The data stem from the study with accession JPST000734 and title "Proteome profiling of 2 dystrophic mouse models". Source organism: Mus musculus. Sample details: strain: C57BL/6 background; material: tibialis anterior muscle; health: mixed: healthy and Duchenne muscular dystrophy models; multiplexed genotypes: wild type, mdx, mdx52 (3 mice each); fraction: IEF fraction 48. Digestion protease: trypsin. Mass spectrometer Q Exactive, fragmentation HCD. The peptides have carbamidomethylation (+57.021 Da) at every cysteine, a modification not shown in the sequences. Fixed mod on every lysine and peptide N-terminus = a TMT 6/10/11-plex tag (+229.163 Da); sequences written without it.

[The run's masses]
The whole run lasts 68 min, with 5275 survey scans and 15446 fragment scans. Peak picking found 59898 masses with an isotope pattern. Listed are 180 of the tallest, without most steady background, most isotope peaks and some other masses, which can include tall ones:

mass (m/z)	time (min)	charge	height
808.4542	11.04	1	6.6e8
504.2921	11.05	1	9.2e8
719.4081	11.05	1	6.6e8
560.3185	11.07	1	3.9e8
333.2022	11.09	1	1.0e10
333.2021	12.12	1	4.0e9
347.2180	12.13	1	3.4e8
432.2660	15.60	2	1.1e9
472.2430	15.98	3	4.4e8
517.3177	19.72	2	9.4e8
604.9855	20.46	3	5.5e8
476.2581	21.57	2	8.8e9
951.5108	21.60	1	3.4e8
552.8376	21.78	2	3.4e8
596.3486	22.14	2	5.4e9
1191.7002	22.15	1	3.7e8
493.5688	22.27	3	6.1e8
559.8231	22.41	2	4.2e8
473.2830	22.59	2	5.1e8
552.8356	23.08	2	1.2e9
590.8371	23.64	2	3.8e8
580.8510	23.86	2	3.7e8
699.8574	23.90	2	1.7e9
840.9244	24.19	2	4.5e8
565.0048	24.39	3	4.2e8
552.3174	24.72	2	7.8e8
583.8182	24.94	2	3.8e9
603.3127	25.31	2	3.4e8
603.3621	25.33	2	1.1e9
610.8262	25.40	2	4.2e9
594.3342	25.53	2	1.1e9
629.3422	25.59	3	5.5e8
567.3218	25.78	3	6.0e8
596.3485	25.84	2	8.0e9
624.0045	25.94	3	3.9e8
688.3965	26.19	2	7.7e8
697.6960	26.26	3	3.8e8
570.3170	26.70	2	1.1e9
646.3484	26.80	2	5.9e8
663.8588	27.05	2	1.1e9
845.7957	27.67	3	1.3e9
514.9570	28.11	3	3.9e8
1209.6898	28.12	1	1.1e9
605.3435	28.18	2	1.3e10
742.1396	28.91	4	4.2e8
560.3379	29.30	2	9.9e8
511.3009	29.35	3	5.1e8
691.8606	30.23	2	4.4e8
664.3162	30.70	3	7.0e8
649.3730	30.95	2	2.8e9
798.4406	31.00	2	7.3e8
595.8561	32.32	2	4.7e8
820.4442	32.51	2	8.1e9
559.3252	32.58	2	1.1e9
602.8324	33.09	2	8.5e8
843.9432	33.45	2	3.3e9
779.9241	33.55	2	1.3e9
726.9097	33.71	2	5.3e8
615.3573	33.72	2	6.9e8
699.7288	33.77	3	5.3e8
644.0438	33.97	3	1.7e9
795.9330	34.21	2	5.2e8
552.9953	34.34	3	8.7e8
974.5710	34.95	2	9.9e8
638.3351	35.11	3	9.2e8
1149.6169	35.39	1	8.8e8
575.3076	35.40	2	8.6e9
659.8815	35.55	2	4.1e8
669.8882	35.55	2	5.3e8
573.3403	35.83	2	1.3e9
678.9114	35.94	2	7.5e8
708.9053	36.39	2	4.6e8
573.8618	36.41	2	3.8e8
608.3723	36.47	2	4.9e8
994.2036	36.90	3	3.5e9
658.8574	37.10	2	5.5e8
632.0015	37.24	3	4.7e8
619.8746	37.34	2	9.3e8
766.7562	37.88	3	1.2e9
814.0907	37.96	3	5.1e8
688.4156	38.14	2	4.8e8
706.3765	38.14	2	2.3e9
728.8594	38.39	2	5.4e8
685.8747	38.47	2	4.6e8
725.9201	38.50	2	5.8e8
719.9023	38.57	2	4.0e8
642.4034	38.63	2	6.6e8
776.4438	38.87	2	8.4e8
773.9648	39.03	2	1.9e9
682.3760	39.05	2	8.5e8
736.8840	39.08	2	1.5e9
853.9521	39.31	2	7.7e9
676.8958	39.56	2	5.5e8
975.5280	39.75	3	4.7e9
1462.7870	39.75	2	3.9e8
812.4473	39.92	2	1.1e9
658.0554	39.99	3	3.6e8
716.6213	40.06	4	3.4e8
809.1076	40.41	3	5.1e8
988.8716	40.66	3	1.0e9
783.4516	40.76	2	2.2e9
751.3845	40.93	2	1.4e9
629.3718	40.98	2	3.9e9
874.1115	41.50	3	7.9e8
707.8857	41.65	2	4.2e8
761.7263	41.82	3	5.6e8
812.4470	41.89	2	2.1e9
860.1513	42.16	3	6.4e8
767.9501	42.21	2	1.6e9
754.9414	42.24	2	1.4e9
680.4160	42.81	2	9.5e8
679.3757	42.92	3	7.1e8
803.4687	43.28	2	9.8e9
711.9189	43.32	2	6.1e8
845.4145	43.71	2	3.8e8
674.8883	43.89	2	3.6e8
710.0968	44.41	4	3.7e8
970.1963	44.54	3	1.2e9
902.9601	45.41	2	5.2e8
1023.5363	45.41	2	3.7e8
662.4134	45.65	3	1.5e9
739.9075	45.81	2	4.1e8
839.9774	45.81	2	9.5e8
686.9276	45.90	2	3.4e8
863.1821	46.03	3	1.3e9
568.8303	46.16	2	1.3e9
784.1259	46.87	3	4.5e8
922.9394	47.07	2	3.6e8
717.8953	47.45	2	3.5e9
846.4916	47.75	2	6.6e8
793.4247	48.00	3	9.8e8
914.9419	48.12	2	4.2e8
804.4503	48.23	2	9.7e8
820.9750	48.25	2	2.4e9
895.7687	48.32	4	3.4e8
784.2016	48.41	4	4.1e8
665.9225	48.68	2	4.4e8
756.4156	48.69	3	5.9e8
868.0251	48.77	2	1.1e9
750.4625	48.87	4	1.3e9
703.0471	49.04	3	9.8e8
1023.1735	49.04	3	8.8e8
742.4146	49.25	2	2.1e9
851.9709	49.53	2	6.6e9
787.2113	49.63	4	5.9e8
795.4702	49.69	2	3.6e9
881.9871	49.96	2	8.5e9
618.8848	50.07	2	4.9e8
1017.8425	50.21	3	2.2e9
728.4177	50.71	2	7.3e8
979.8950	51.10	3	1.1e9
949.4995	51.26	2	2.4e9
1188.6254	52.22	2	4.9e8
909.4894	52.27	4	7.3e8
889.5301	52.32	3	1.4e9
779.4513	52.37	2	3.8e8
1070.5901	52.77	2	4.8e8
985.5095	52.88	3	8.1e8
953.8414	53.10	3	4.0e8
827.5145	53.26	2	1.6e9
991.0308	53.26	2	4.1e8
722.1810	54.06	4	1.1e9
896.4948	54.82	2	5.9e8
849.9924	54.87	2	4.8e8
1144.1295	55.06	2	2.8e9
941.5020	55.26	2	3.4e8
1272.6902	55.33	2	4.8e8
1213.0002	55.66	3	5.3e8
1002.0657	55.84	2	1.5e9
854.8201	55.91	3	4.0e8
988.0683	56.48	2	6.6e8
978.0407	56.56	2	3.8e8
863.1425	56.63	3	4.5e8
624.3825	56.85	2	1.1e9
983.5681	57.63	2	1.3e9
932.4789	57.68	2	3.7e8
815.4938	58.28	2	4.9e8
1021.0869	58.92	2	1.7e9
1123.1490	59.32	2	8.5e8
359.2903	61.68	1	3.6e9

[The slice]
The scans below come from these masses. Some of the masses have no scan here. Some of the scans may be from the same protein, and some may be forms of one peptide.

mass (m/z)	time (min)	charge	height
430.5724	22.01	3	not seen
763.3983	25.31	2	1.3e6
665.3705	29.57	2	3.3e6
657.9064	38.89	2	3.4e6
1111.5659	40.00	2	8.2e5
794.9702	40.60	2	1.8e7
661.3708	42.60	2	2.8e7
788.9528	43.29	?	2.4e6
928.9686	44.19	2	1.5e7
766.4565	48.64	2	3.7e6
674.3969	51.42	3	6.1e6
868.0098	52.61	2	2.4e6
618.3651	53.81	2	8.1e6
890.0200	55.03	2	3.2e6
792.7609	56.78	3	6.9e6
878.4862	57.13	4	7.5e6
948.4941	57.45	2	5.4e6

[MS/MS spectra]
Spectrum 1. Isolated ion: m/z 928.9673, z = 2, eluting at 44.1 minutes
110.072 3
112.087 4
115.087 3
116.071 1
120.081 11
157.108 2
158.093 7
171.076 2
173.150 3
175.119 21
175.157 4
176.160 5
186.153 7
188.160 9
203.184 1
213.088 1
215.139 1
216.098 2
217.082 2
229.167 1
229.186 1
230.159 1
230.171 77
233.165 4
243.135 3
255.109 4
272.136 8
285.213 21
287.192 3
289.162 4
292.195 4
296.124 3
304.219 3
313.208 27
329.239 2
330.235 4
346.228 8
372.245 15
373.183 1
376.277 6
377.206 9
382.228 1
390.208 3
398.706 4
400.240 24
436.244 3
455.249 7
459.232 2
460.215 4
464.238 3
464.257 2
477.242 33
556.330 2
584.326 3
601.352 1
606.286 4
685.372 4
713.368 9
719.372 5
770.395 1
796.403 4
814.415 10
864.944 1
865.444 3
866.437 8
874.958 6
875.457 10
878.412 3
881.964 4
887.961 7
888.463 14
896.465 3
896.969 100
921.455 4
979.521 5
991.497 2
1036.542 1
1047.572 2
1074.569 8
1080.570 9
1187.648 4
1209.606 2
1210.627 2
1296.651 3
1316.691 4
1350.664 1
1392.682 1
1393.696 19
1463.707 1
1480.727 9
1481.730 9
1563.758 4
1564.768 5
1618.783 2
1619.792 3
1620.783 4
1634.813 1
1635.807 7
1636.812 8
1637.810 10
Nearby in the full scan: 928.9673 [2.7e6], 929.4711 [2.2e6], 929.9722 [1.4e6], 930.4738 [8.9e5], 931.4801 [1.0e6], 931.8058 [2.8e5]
Interpretation: M(+15.99)SPSETLFLESTNR
Certainty: 0.99
Protein: Ras-related GTP-binding protein D (Rragd, Q7TT45)
Identified fragments:
112.087 → imm. R-17
120.081 → imm. F
157.108 → y1-18
158.093 → y1-17
175.119 → y1
230.171 → whole tag
272.136 → y2-17
289.162 → y2
373.183 → y3-17
377.206 → b1
390.208 → y3
400.240 → b2-64
436.244 → a2
459.232 → y4-18
460.215 → y4-17
464.238 → b2
477.242 → y4
584.326 → b4-64
606.286 → y5
713.368 → b5-64
719.372 → y6
814.415 → b6-64
866.437 → y7
878.412 → b6
896.969 → precursor-64^2
979.521 → y8
991.497 → b7
1074.569 → b8-64
1080.570 → y9
1187.648 → b9-64
1209.606 → y10
1296.651 → y11
1316.691 → b10-64
1393.696 → y12
1463.707 → y13-17
1480.727 → y13
1481.730 → y13+i

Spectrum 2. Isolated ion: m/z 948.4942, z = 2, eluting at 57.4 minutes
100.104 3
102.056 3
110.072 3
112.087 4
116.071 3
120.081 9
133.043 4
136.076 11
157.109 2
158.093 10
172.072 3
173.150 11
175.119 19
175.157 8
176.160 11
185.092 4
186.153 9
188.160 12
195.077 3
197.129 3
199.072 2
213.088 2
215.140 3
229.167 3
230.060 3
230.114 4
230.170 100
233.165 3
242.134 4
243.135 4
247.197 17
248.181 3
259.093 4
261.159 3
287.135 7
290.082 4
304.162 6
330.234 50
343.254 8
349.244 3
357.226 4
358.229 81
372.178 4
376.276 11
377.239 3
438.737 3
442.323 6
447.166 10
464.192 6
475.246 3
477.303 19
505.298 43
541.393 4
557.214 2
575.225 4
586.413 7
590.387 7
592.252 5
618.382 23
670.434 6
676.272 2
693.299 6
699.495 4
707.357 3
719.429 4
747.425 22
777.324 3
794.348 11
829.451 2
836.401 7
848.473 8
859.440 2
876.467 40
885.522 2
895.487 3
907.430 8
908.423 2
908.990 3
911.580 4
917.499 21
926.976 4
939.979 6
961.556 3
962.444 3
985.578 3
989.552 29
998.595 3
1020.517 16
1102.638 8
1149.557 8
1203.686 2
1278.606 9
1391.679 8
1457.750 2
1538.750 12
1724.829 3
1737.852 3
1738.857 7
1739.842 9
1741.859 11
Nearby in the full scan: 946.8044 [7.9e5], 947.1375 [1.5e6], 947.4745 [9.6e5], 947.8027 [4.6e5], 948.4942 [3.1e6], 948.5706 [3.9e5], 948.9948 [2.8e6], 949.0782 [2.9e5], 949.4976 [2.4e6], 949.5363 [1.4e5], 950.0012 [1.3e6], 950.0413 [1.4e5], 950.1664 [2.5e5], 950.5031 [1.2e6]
Interpretation: unidentified

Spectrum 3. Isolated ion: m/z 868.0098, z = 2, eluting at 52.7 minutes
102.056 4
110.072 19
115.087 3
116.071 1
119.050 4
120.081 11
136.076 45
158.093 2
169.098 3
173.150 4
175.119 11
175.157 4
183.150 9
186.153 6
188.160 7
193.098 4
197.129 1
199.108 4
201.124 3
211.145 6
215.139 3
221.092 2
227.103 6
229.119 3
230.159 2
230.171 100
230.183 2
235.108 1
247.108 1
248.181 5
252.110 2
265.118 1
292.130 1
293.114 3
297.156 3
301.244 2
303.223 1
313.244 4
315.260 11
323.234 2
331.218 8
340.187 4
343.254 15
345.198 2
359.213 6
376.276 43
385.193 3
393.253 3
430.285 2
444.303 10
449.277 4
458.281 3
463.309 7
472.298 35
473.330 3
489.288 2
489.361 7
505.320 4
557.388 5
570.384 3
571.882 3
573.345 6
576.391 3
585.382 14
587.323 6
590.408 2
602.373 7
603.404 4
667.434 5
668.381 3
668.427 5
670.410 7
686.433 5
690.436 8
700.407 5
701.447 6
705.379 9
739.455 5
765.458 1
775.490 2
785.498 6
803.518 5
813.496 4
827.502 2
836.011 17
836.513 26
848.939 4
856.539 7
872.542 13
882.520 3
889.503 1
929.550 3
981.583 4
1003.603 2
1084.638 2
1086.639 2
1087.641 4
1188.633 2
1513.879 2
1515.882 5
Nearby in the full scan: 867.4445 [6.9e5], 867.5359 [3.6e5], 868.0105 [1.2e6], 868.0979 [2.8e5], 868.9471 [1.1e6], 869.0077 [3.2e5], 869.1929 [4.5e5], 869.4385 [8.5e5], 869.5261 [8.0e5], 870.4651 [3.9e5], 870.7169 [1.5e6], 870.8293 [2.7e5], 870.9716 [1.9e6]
Interpretation: LELM(+15.99)AEISNLK
Certainty: 0.99
Protein: Liprin-beta-1 (Ppfibp1, Q8C8U0)
Identified fragments:
102.056 → imm. E
230.171 → whole tag
315.260 → a1
343.254 → b1
376.276 → y1
444.303 → a2
472.298 → b2
489.361 → y2
557.388 → a3
585.382 → b3
603.404 → y3
690.436 → y4
739.455 → b5-64
803.518 → y5
836.011 → precursor-64^2
836.513 → precursor-64^2+i
981.583 → b7-64
1003.603 → y7
1086.639 → y8-64

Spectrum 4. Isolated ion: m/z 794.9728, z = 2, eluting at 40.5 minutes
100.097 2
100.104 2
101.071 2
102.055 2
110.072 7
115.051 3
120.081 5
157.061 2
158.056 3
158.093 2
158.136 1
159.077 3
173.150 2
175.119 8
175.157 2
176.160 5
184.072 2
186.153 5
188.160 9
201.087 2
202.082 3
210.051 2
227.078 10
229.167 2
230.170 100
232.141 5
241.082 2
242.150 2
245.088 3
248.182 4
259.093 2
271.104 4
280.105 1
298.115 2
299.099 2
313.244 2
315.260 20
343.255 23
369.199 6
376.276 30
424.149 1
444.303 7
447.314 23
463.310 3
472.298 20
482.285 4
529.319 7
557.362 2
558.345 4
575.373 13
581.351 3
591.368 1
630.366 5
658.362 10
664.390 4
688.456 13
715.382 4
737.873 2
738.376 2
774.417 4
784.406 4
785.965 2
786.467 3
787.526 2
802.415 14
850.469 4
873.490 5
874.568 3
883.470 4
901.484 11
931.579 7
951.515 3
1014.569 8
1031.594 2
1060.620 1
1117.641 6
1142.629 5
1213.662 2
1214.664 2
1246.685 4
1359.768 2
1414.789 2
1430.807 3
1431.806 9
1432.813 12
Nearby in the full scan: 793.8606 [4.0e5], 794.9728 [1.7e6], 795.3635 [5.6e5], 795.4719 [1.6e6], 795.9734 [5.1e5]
Interpretation: IEGEGSVLQAK
Certainty: 0.99
Protein: Major vault protein (Mvp, Q9EQK5)
Identified fragments:
101.071 → imm. Q
102.055 → imm. E
230.170 → whole tag
242.150 → internal LQ
315.260 → a1
343.255 → b1
376.276 → y1
444.303 → a2
447.314 → y2
472.298 → b2
529.319 → b3
557.362 → y3-18
558.345 → y3-17
575.373 → y3
630.366 → a4
658.362 → b4
688.456 → y4
715.382 → b5
774.417 → a6
784.406 → b6-18
785.965 → precursor-18^2
786.467 → precursor-18^2+i
787.526 → y5
802.415 → b6
873.490 → a7
883.470 → b7-18
901.484 → b7
931.579 → y7
1014.569 → b8
1060.620 → y8
1117.641 → y9
1142.629 → b9
1213.662 → b10
1214.664 → b10+i
1246.685 → y10

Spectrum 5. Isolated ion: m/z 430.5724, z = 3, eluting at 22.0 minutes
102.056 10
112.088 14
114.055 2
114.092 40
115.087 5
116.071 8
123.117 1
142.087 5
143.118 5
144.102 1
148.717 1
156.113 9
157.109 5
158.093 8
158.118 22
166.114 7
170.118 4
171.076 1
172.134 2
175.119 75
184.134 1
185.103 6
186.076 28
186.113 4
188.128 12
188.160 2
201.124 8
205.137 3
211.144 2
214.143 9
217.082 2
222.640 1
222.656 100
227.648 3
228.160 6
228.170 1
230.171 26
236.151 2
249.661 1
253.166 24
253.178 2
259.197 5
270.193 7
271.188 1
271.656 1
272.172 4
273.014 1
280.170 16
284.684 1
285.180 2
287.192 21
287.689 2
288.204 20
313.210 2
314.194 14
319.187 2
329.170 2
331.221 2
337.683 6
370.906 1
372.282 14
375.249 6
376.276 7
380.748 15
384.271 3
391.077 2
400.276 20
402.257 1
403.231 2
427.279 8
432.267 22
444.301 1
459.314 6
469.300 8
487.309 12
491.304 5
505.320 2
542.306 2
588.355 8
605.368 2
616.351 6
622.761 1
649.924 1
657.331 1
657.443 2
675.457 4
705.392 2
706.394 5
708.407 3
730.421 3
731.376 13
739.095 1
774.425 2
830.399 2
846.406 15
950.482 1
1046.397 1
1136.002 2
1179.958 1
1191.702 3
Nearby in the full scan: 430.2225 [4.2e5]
Interpretation: GLSEDDIRR
Certainty: 0.99
Protein: Atypical kinase COQ8B, mitochondrial (Coq8b, Q566J8)
Identified fragments:
102.056 → imm. E
112.088 → imm. R-17
157.109 → y1-18
158.093 → y1-17
166.114 → y2^2
175.119 → y1
201.124 → internal LS
214.143 → y3-17^2
217.082 → internal SE
222.656 → y3^2
230.171 → whole tag
259.197 → a1
270.193 → internal IR
271.656 → y4-17^2
280.170 → y4^2
287.192 → b1
313.210 → y2-18
314.194 → y2-17
329.170 → y5-17^2
331.221 → y2
337.683 → y5^2
372.282 → a2
400.276 → b2
427.279 → y3-17
444.301 → y3
459.314 → a3
469.300 → b3-18
487.309 → b3
542.306 → y4-17
588.355 → a4
616.351 → b4
657.331 → y5-17
731.376 → b5
846.406 → b6

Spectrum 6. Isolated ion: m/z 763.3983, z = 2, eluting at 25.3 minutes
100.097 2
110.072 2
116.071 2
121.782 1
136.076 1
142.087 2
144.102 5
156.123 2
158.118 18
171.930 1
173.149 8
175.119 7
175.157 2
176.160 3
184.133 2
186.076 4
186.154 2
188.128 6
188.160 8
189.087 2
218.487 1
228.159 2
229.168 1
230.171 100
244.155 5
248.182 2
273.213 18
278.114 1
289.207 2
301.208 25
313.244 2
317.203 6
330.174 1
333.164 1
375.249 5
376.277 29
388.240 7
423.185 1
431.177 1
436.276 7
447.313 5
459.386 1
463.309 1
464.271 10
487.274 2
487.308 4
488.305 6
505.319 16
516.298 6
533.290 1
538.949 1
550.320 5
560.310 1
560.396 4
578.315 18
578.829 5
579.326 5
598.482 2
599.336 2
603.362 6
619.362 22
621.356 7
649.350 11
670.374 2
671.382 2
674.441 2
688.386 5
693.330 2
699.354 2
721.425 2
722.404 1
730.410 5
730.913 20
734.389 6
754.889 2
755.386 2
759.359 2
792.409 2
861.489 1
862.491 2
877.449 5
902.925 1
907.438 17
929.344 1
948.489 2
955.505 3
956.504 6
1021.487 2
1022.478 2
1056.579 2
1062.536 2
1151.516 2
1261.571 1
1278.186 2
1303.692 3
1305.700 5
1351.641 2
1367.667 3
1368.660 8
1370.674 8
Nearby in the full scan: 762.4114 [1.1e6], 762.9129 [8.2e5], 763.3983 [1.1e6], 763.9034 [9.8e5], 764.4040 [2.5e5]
Interpretation: AYNAE(+14.02)DNEK
Certainty: 0.90
Protein: CXXC motif containing zinc binding protein (Czib, Q8BHG2)
Identified fragments:
136.076 → imm. Y
230.171 → whole tag
273.213 → a1
301.208 → b1
376.277 → y1
436.276 → a2
464.271 → b2
487.308 → y2-18
505.319 → y2
550.320 → a3
560.310 → b3-18
578.315 → b3
619.362 → y3
621.356 → a4
649.350 → b4
734.389 → y4
754.889 → precursor-17^2
755.386 → precursor-17^2+i
792.409 → b5
877.449 → y5
907.438 → b6
948.489 → y6
1021.487 → b7
1062.536 → y7

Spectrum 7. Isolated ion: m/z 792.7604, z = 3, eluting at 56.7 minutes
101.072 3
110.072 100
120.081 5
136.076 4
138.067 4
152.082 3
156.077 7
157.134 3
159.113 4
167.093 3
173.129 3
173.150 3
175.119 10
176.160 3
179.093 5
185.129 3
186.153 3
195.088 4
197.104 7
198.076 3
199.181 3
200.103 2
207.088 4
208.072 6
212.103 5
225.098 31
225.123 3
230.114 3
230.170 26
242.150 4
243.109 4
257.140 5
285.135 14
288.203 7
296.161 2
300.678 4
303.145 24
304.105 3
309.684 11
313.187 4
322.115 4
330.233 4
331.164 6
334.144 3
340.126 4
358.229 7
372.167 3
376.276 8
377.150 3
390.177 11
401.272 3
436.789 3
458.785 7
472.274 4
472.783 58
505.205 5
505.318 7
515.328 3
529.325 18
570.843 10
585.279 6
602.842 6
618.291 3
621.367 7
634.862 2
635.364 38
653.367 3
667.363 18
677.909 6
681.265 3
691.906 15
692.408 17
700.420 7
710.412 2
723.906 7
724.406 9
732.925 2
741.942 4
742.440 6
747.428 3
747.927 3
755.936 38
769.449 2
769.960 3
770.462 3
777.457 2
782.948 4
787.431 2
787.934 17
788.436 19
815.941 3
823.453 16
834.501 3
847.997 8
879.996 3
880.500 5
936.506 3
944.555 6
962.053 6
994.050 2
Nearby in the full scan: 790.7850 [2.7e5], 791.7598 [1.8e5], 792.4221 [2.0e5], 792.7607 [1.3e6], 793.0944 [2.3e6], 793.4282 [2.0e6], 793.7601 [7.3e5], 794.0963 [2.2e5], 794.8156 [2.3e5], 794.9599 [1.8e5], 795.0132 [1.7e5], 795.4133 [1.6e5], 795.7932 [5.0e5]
Interpretation: QNKDLM(+15.99)ELQALIDSHF
Certainty: 0.99
Protein: Troponin T, fast skeletal muscle (Tnnt3, Q9QZ47)
Identified fragments:
101.072 → imm. Q
110.072 → imm. H
120.081 → imm. F
230.170 → whole tag
285.135 → y2-18
303.145 → y2
313.187 → internal LQA
322.115 → internal DSH-18
330.233 → a1
340.126 → internal DSH
358.229 → b1
372.167 → y3-18
390.177 → y3
472.274 → b2
472.783 → b4^2
505.205 → y4
529.325 → b5^2
602.842 → b6^2
618.291 → y5
667.363 → b7^2
700.420 → internal NKDL
723.906 → b8^2
724.406 → b8^2+i
787.934 → b9^2
788.436 → b9^2+i
823.453 → b10^2
879.996 → b11^2
880.500 → b11^2+i
944.555 → b4
994.050 → b13^2

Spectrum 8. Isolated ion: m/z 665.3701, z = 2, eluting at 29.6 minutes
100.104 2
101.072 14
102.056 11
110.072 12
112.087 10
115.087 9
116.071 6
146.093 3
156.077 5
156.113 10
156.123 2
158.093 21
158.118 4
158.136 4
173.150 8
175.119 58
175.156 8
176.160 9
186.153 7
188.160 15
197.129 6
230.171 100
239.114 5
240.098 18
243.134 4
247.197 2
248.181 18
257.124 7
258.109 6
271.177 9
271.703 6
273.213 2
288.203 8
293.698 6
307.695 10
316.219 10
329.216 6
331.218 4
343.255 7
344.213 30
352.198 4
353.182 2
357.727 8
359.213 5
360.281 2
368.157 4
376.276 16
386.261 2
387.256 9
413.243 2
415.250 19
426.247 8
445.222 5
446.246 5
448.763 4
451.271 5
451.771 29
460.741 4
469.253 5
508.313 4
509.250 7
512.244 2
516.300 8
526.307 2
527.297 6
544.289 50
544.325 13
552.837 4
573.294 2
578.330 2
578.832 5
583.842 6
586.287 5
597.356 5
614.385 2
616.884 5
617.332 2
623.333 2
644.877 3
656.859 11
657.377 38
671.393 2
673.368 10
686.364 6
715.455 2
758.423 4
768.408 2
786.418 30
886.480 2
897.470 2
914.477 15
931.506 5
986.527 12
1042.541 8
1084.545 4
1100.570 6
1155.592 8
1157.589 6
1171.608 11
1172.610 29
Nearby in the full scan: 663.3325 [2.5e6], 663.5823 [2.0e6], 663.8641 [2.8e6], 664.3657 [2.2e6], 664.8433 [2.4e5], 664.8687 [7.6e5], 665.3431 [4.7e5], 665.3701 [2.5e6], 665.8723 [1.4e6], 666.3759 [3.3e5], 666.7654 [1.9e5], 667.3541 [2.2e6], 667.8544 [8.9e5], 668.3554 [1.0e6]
Interpretation: NAELEQQLR
Certainty: 0.99
Protein: Homer protein homolog 3 (Homer3, Q99JP6)
Identified fragments:
101.072 → imm. Q
102.056 → imm. E
112.087 → imm. R-17
158.093 → y1-17
175.119 → y1
230.171 → whole tag
271.177 → y2-17
288.203 → y2
316.219 → a1
344.213 → b1
387.256 → a2
415.250 → b2
516.300 → a3
526.307 → y4-18
527.297 → y4-17
544.289 → b3
544.325 → y4
656.859 → precursor-17^2
657.377 → b4
673.368 → y5
758.423 → a5
768.408 → b5-18
786.418 → b5
886.480 → a6
914.477 → b6
986.527 → y8
1042.541 → b7

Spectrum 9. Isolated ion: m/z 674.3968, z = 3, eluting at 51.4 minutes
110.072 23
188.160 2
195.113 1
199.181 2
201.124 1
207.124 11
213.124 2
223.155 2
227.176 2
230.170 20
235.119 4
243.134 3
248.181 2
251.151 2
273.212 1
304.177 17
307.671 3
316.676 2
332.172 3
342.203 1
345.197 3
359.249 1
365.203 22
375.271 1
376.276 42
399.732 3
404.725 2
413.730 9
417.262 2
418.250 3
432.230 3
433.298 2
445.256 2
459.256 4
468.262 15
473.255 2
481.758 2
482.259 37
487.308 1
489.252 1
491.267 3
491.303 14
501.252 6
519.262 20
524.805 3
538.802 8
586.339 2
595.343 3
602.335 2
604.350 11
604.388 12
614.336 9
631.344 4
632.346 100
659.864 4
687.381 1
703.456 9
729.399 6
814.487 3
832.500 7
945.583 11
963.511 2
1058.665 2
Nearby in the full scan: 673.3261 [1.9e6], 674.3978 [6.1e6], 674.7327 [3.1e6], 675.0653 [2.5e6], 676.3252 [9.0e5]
Interpretation: DSSLPPHILEVIDK
Certainty: 0.99
Protein: Probable ATP-dependent RNA helicase DDX23 (Ddx23, D3Z0M9)
Identified fragments:
110.072 → imm. H
195.113 → internal PP
199.181 → internal IL-28
201.124 → internal SL
207.124 → internal PH-28
223.155 → internal HI-28
227.176 → internal IL
230.170 → whole tag
235.119 → internal PH
243.134 → internal LE
251.151 → internal HI
332.172 → internal PPH
342.203 → internal LEV
345.197 → b1
359.249 → y1-17
376.276 → y1
432.230 → b2
445.256 → internal LPPH
473.255 → b7-18^2
482.259 → b7^2
491.267 → a3
491.303 → y2
501.252 → b3-18
519.262 → b3
538.802 → b8^2
586.339 → b9-18^2
595.343 → b9^2
604.350 → a4
604.388 → y3
614.336 → b4-18
632.346 → b4
659.864 → b10^2
687.381 → internal PPHILE
703.456 → y4
729.399 → b5
814.487 → y5-18
832.500 → y5
945.583 → y6
963.511 → b7
1058.665 → y7

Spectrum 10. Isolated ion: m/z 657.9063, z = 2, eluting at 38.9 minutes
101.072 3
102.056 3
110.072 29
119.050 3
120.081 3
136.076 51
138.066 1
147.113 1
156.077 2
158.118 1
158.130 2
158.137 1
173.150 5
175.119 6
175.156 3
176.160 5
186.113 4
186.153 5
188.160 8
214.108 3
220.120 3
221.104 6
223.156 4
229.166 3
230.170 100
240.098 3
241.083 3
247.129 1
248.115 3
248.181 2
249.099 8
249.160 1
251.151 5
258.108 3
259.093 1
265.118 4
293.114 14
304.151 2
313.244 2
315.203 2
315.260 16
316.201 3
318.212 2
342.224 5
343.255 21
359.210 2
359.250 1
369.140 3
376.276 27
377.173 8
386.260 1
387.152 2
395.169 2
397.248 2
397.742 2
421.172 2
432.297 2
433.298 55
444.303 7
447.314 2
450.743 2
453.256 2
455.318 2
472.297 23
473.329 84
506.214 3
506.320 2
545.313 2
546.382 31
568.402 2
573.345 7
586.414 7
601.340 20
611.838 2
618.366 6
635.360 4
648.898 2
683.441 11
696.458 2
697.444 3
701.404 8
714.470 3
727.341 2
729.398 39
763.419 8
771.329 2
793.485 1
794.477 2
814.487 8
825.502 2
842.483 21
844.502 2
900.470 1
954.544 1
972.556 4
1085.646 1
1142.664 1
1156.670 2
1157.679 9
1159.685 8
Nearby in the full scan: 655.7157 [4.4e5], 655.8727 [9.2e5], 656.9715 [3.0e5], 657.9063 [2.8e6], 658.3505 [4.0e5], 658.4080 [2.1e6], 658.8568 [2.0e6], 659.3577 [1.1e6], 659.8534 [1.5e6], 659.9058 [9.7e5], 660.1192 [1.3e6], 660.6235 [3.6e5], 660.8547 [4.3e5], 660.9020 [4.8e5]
Interpretation: LEEQLPK
Certainty: 0.99
Protein: Maestro heat-like repeat-containing protein family member 1 (Mroh1, E0CZ22)
Identified fragments:
101.072 → imm. Q
102.056 → imm. E
230.170 → whole tag
315.260 → a1
343.255 → b1
359.250 → y1-17
369.140 → internal EEQ-18
376.276 → y1
387.152 → internal EEQ
444.303 → a2
455.318 → y2-18
472.297 → b2
473.329 → y2
568.402 → y3-18
573.345 → a3
586.414 → y3
601.340 → b3
648.898 → precursor-18^2
696.458 → y4-18
697.444 → y4-17
701.404 → a4
714.470 → y4
729.398 → b4
814.487 → a5
825.502 → y5-18
842.483 → b5
954.544 → y6-18
972.556 → y6

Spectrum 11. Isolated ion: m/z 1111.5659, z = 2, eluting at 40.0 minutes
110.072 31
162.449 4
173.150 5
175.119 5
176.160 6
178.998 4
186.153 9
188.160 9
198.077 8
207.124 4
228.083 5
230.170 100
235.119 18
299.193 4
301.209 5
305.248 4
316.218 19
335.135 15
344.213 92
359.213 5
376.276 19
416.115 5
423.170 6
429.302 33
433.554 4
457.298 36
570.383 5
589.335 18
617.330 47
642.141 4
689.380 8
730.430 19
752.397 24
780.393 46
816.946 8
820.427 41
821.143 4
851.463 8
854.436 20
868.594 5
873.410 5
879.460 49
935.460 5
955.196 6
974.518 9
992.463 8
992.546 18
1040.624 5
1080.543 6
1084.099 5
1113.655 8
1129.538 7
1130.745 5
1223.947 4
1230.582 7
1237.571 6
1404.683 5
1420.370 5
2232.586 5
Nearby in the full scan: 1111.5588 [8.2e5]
Interpretation: NICYVITHGDAKDQ(+0.98)E
Certainty: 0.95
Protein: Myosin regulatory light chain 11 (Myl11, P97457)
Identified fragments:
110.072 → imm. H
230.170 → whole tag
316.218 → a1
344.213 → b1
423.170 → internal CYV
429.302 → a2
457.298 → b2
589.335 → a3
617.330 → b3
752.397 → a4
780.393 → b4
820.427 → y5
851.463 → a5
879.460 → b5
935.460 → y6
992.546 → b6
1129.538 → y8
1230.582 → y9

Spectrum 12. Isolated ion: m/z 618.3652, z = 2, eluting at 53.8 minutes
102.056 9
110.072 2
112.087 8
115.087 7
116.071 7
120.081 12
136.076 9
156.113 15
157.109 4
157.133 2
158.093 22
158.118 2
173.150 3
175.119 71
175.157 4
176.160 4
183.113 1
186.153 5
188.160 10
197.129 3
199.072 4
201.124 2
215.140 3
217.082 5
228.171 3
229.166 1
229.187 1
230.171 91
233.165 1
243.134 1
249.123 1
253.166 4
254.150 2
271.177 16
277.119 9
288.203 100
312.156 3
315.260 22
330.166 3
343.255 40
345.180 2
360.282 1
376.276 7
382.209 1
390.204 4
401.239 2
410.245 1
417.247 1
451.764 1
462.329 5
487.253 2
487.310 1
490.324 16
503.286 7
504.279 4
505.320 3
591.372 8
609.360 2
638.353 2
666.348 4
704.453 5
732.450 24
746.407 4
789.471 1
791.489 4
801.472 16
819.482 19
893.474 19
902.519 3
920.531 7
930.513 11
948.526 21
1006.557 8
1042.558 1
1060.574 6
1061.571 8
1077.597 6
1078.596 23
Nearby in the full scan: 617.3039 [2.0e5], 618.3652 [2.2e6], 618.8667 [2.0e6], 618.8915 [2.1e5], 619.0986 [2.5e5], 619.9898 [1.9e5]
Interpretation: LFELSELR
Certainty: 0.99
Protein: Homer protein homolog 3 (Homer3, Q99JP6)
Identified fragments:
102.056 → imm. E
112.087 → imm. R-17
120.081 → imm. F
157.109 → y1-18
158.093 → y1-17
175.119 → y1
183.113 → internal LS-18
199.072 → internal SE-18
201.124 → internal LS
215.140 → internal EL-28
217.082 → internal SE
230.171 → whole tag
243.134 → internal EL
249.123 → internal FE-28
271.177 → y2-17
277.119 → internal FE
288.203 → y2
312.156 → internal ELS-18
315.260 → a1
330.166 → internal ELS
343.255 → b1
390.204 → internal FEL
417.247 → y3
462.329 → a2
487.253 → y4-17
490.324 → b2
504.279 → y4
591.372 → a3
609.360 → precursor-18^2
704.453 → a4
732.450 → b4
746.407 → y6
791.489 → a5
801.472 → b5-18
819.482 → b5
893.474 → y7
920.531 → a6
930.513 → b6-18
948.526 → b6

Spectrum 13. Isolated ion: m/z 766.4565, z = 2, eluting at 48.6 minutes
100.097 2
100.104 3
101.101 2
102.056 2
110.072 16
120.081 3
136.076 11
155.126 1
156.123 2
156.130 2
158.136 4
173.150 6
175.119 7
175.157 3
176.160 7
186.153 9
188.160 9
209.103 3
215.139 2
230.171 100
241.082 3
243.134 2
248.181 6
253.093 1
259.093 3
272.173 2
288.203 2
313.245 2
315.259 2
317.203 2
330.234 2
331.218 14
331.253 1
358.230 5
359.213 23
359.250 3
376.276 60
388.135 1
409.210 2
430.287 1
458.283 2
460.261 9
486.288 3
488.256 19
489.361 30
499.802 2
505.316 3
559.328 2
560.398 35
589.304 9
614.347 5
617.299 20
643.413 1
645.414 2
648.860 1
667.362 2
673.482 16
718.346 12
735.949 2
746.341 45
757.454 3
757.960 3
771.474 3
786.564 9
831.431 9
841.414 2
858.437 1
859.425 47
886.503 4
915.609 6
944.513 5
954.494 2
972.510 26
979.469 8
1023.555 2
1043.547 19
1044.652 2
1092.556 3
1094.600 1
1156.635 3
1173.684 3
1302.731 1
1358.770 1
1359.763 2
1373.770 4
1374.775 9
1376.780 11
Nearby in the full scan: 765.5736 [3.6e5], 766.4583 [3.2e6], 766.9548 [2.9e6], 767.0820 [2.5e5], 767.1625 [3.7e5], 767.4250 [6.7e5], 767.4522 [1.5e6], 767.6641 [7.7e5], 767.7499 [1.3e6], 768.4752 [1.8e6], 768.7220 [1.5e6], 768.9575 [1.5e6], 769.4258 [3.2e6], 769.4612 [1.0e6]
Interpretation: EEEELIALK
Certainty: 0.99
Protein: Troponin T, fast skeletal muscle (Tnnt3, Q9QZ47) (or a close relative)
Identified fragments:
102.056 → imm. E
215.139 → internal EL-28
230.171 → whole tag
241.082 → internal EE-18
243.134 → internal EL
259.093 → internal EE
331.218 → a1
359.213 → b1
359.250 → y1-17
376.276 → y1
388.135 → internal EEE
460.261 → a2
488.256 → b2
489.361 → y2
560.398 → y3
589.304 → a3
617.299 → b3
673.482 → y4
718.346 → a4
746.341 → b4
757.454 → precursor-18^2
757.960 → precursor-18^2+i
786.564 → y5
831.431 → a5
841.414 → b5-18
859.425 → b5
915.609 → y6
944.513 → a6
954.494 → b6-18
972.510 → b6
1043.547 → b7
1044.652 → y7
1156.635 → b8
1173.684 → y8

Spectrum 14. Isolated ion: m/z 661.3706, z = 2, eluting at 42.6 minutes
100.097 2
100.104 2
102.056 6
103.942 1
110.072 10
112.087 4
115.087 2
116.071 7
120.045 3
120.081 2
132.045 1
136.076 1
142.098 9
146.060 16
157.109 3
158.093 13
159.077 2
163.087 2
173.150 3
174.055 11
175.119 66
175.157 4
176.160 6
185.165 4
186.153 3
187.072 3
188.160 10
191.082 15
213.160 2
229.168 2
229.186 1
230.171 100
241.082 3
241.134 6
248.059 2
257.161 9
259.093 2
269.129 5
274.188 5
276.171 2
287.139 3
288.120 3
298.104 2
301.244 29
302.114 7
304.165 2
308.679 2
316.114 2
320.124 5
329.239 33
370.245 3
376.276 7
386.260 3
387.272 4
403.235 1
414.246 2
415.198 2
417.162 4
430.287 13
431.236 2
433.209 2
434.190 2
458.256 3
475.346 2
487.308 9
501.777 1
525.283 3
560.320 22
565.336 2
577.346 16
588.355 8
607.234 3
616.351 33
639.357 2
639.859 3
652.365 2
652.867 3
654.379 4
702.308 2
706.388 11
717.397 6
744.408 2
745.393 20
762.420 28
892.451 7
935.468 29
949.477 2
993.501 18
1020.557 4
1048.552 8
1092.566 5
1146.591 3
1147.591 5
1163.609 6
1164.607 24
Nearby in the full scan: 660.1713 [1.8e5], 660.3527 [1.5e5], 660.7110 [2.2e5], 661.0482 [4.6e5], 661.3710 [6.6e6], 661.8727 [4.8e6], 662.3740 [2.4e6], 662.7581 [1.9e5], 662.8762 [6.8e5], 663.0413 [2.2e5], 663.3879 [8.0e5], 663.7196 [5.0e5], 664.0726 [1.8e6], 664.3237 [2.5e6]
Interpretation: VTGEEW(+3.99)LVR
Certainty: 0.90
Protein: Major vault protein (Mvp, Q9EQK5)
Identified fragments:
102.056 → imm. E
112.087 → imm. R-17
157.109 → y1-18
158.093 → y1-17
159.077 → internal TG
175.119 → y1
185.165 → internal LV-28
187.072 → internal GE
213.160 → internal LV
230.171 → whole tag
241.082 → internal EE-18
257.161 → y2-17
259.093 → internal EE
274.188 → y2
276.171 → internal W(+3.99)L-28
288.120 → internal TGE
298.104 → internal GEE-18
301.244 → a1
302.114 → internal EW(+3.99)-18
304.165 → internal W(+3.99)L
316.114 → internal GEE
320.124 → internal EW(+3.99)
329.239 → b1
370.245 → y3-17
387.272 → y3
403.235 → internal W(+3.99)LV
415.198 → internal EW(+3.99)L-18
417.162 → internal TGEE
430.287 → b2
433.209 → internal EW(+3.99)L
487.308 → b3
560.320 → y4-17
577.346 → y4
588.355 → a4
616.351 → b4
652.365 → precursor-18^2
652.867 → precursor-18^2+i
706.388 → y5
717.397 → a5
745.393 → b5
892.451 → y7
935.468 → b6
993.501 → y8
1020.557 → a7
1048.552 → b7

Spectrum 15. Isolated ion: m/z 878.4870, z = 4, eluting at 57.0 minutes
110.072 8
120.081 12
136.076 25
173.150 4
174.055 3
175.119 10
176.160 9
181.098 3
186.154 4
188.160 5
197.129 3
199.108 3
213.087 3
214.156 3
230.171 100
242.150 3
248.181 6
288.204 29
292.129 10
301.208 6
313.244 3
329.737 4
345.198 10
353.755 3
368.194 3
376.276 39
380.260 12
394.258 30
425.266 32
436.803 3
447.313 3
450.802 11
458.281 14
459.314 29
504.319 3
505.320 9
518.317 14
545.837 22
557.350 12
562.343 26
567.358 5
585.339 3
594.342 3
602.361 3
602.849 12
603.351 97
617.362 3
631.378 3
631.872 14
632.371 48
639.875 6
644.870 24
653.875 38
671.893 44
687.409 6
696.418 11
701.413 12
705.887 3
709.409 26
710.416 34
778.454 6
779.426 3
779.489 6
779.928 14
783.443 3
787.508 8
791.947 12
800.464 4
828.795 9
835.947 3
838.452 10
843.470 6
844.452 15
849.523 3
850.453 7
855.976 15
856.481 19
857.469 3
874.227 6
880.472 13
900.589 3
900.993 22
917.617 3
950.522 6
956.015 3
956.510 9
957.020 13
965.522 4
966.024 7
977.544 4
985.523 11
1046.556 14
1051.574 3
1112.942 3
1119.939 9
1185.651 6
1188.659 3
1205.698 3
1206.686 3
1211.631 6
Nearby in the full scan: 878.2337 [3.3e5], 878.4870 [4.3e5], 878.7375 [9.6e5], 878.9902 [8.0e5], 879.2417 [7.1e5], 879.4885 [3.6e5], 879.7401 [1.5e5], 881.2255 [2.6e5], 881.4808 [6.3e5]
Interpretation: AKELW(+3.99)DTLYQLETDKFEFGEK
Certainty: 0.90
Protein: Troponin T, fast skeletal muscle (Tnnt3, Q9QZ47)
Identified fragments:
120.081 → imm. F
136.076 → imm. Y
214.156 → internal QL-28
230.171 → whole tag
242.150 → internal QL
292.129 → internal YQ
301.208 → b1
329.737 → b2^2
376.276 → y1
394.258 → b3^2
450.802 → b4^2
505.320 → y2
545.837 → b5^2
562.343 → y3
594.342 → b6-18^2
603.351 → b6^2
644.870 → b7-18^2
653.875 → b7^2
671.893 → y7^2
701.413 → b8-18^2
709.409 → y4
710.416 → b8^2
779.928 → y9^2
783.443 → b9-17^2
787.508 → b3
791.947 → b9^2
838.452 → y5
844.452 → y10^2
855.976 → b10^2
856.481 → b10^2+i
874.227 → precursor-17^4
900.589 → b4
900.993 → y11^2
956.015 → y12-18^2
956.510 → y12-17^2
957.020 → y12-17^2+i
985.523 → y6
1046.556 → y13^2
1188.659 → b6-17
1205.698 → b6

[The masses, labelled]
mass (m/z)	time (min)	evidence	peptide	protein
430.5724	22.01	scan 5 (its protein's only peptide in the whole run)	GLSEDDIRR	Coq8b (rests on one peptide)
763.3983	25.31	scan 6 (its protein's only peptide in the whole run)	AYNAE(+14.02)DNEK	Czib (rests on one peptide)
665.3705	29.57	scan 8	NAELEQQLR	Homer3
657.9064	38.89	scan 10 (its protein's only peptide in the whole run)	LEEQLPK	Mroh1 (rests on one peptide)
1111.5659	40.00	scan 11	NICYVITHGDAKDQ(+0.98)E	Myl11
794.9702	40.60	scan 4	IEGEGSVLQAK	Mvp
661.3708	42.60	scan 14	VTGEEW(+3.99)LVR	Mvp
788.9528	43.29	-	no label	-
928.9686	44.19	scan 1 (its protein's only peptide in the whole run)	M(+15.99)SPSETLFLESTNR	Rragd (rests on one peptide)
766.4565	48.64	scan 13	EEEELIALK	Tnnt3 (or a close relative)
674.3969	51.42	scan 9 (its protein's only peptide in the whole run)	DSSLPPHILEVIDK	Ddx23 (rests on one peptide)
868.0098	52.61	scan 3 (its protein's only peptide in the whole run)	LELM(+15.99)AEISNLK	Ppfibp1 (rests on one peptide)
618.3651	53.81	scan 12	LFELSELR	Homer3
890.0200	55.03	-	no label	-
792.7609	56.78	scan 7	QNKDLM(+15.99)ELQALIDSHF	Tnnt3
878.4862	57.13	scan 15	AKELW(+3.99)DTLYQLETDKFEFGEK	Tnnt3
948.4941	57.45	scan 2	no label	-

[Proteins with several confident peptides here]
- Scans 4 and 14: 2 peptides of Major vault protein (Mvp, Q9EQK5). These scans cover residues 191-199 and 735-745 of its 861 residues.
- Scans 7, 13 and 15: 3 peptides of Troponin T, fast skeletal muscle (Tnnt3, Q9QZ47). These scans cover residues 78-93, 99-107 and 214-234 of its 272 residues. 1 of the peptides could also come from a close relative.
- Scans 8 and 12: 2 peptides of Homer protein homolog 3 (Homer3, Q99JP6). These scans cover residues 299-307 and 338-345 of its 356 residues.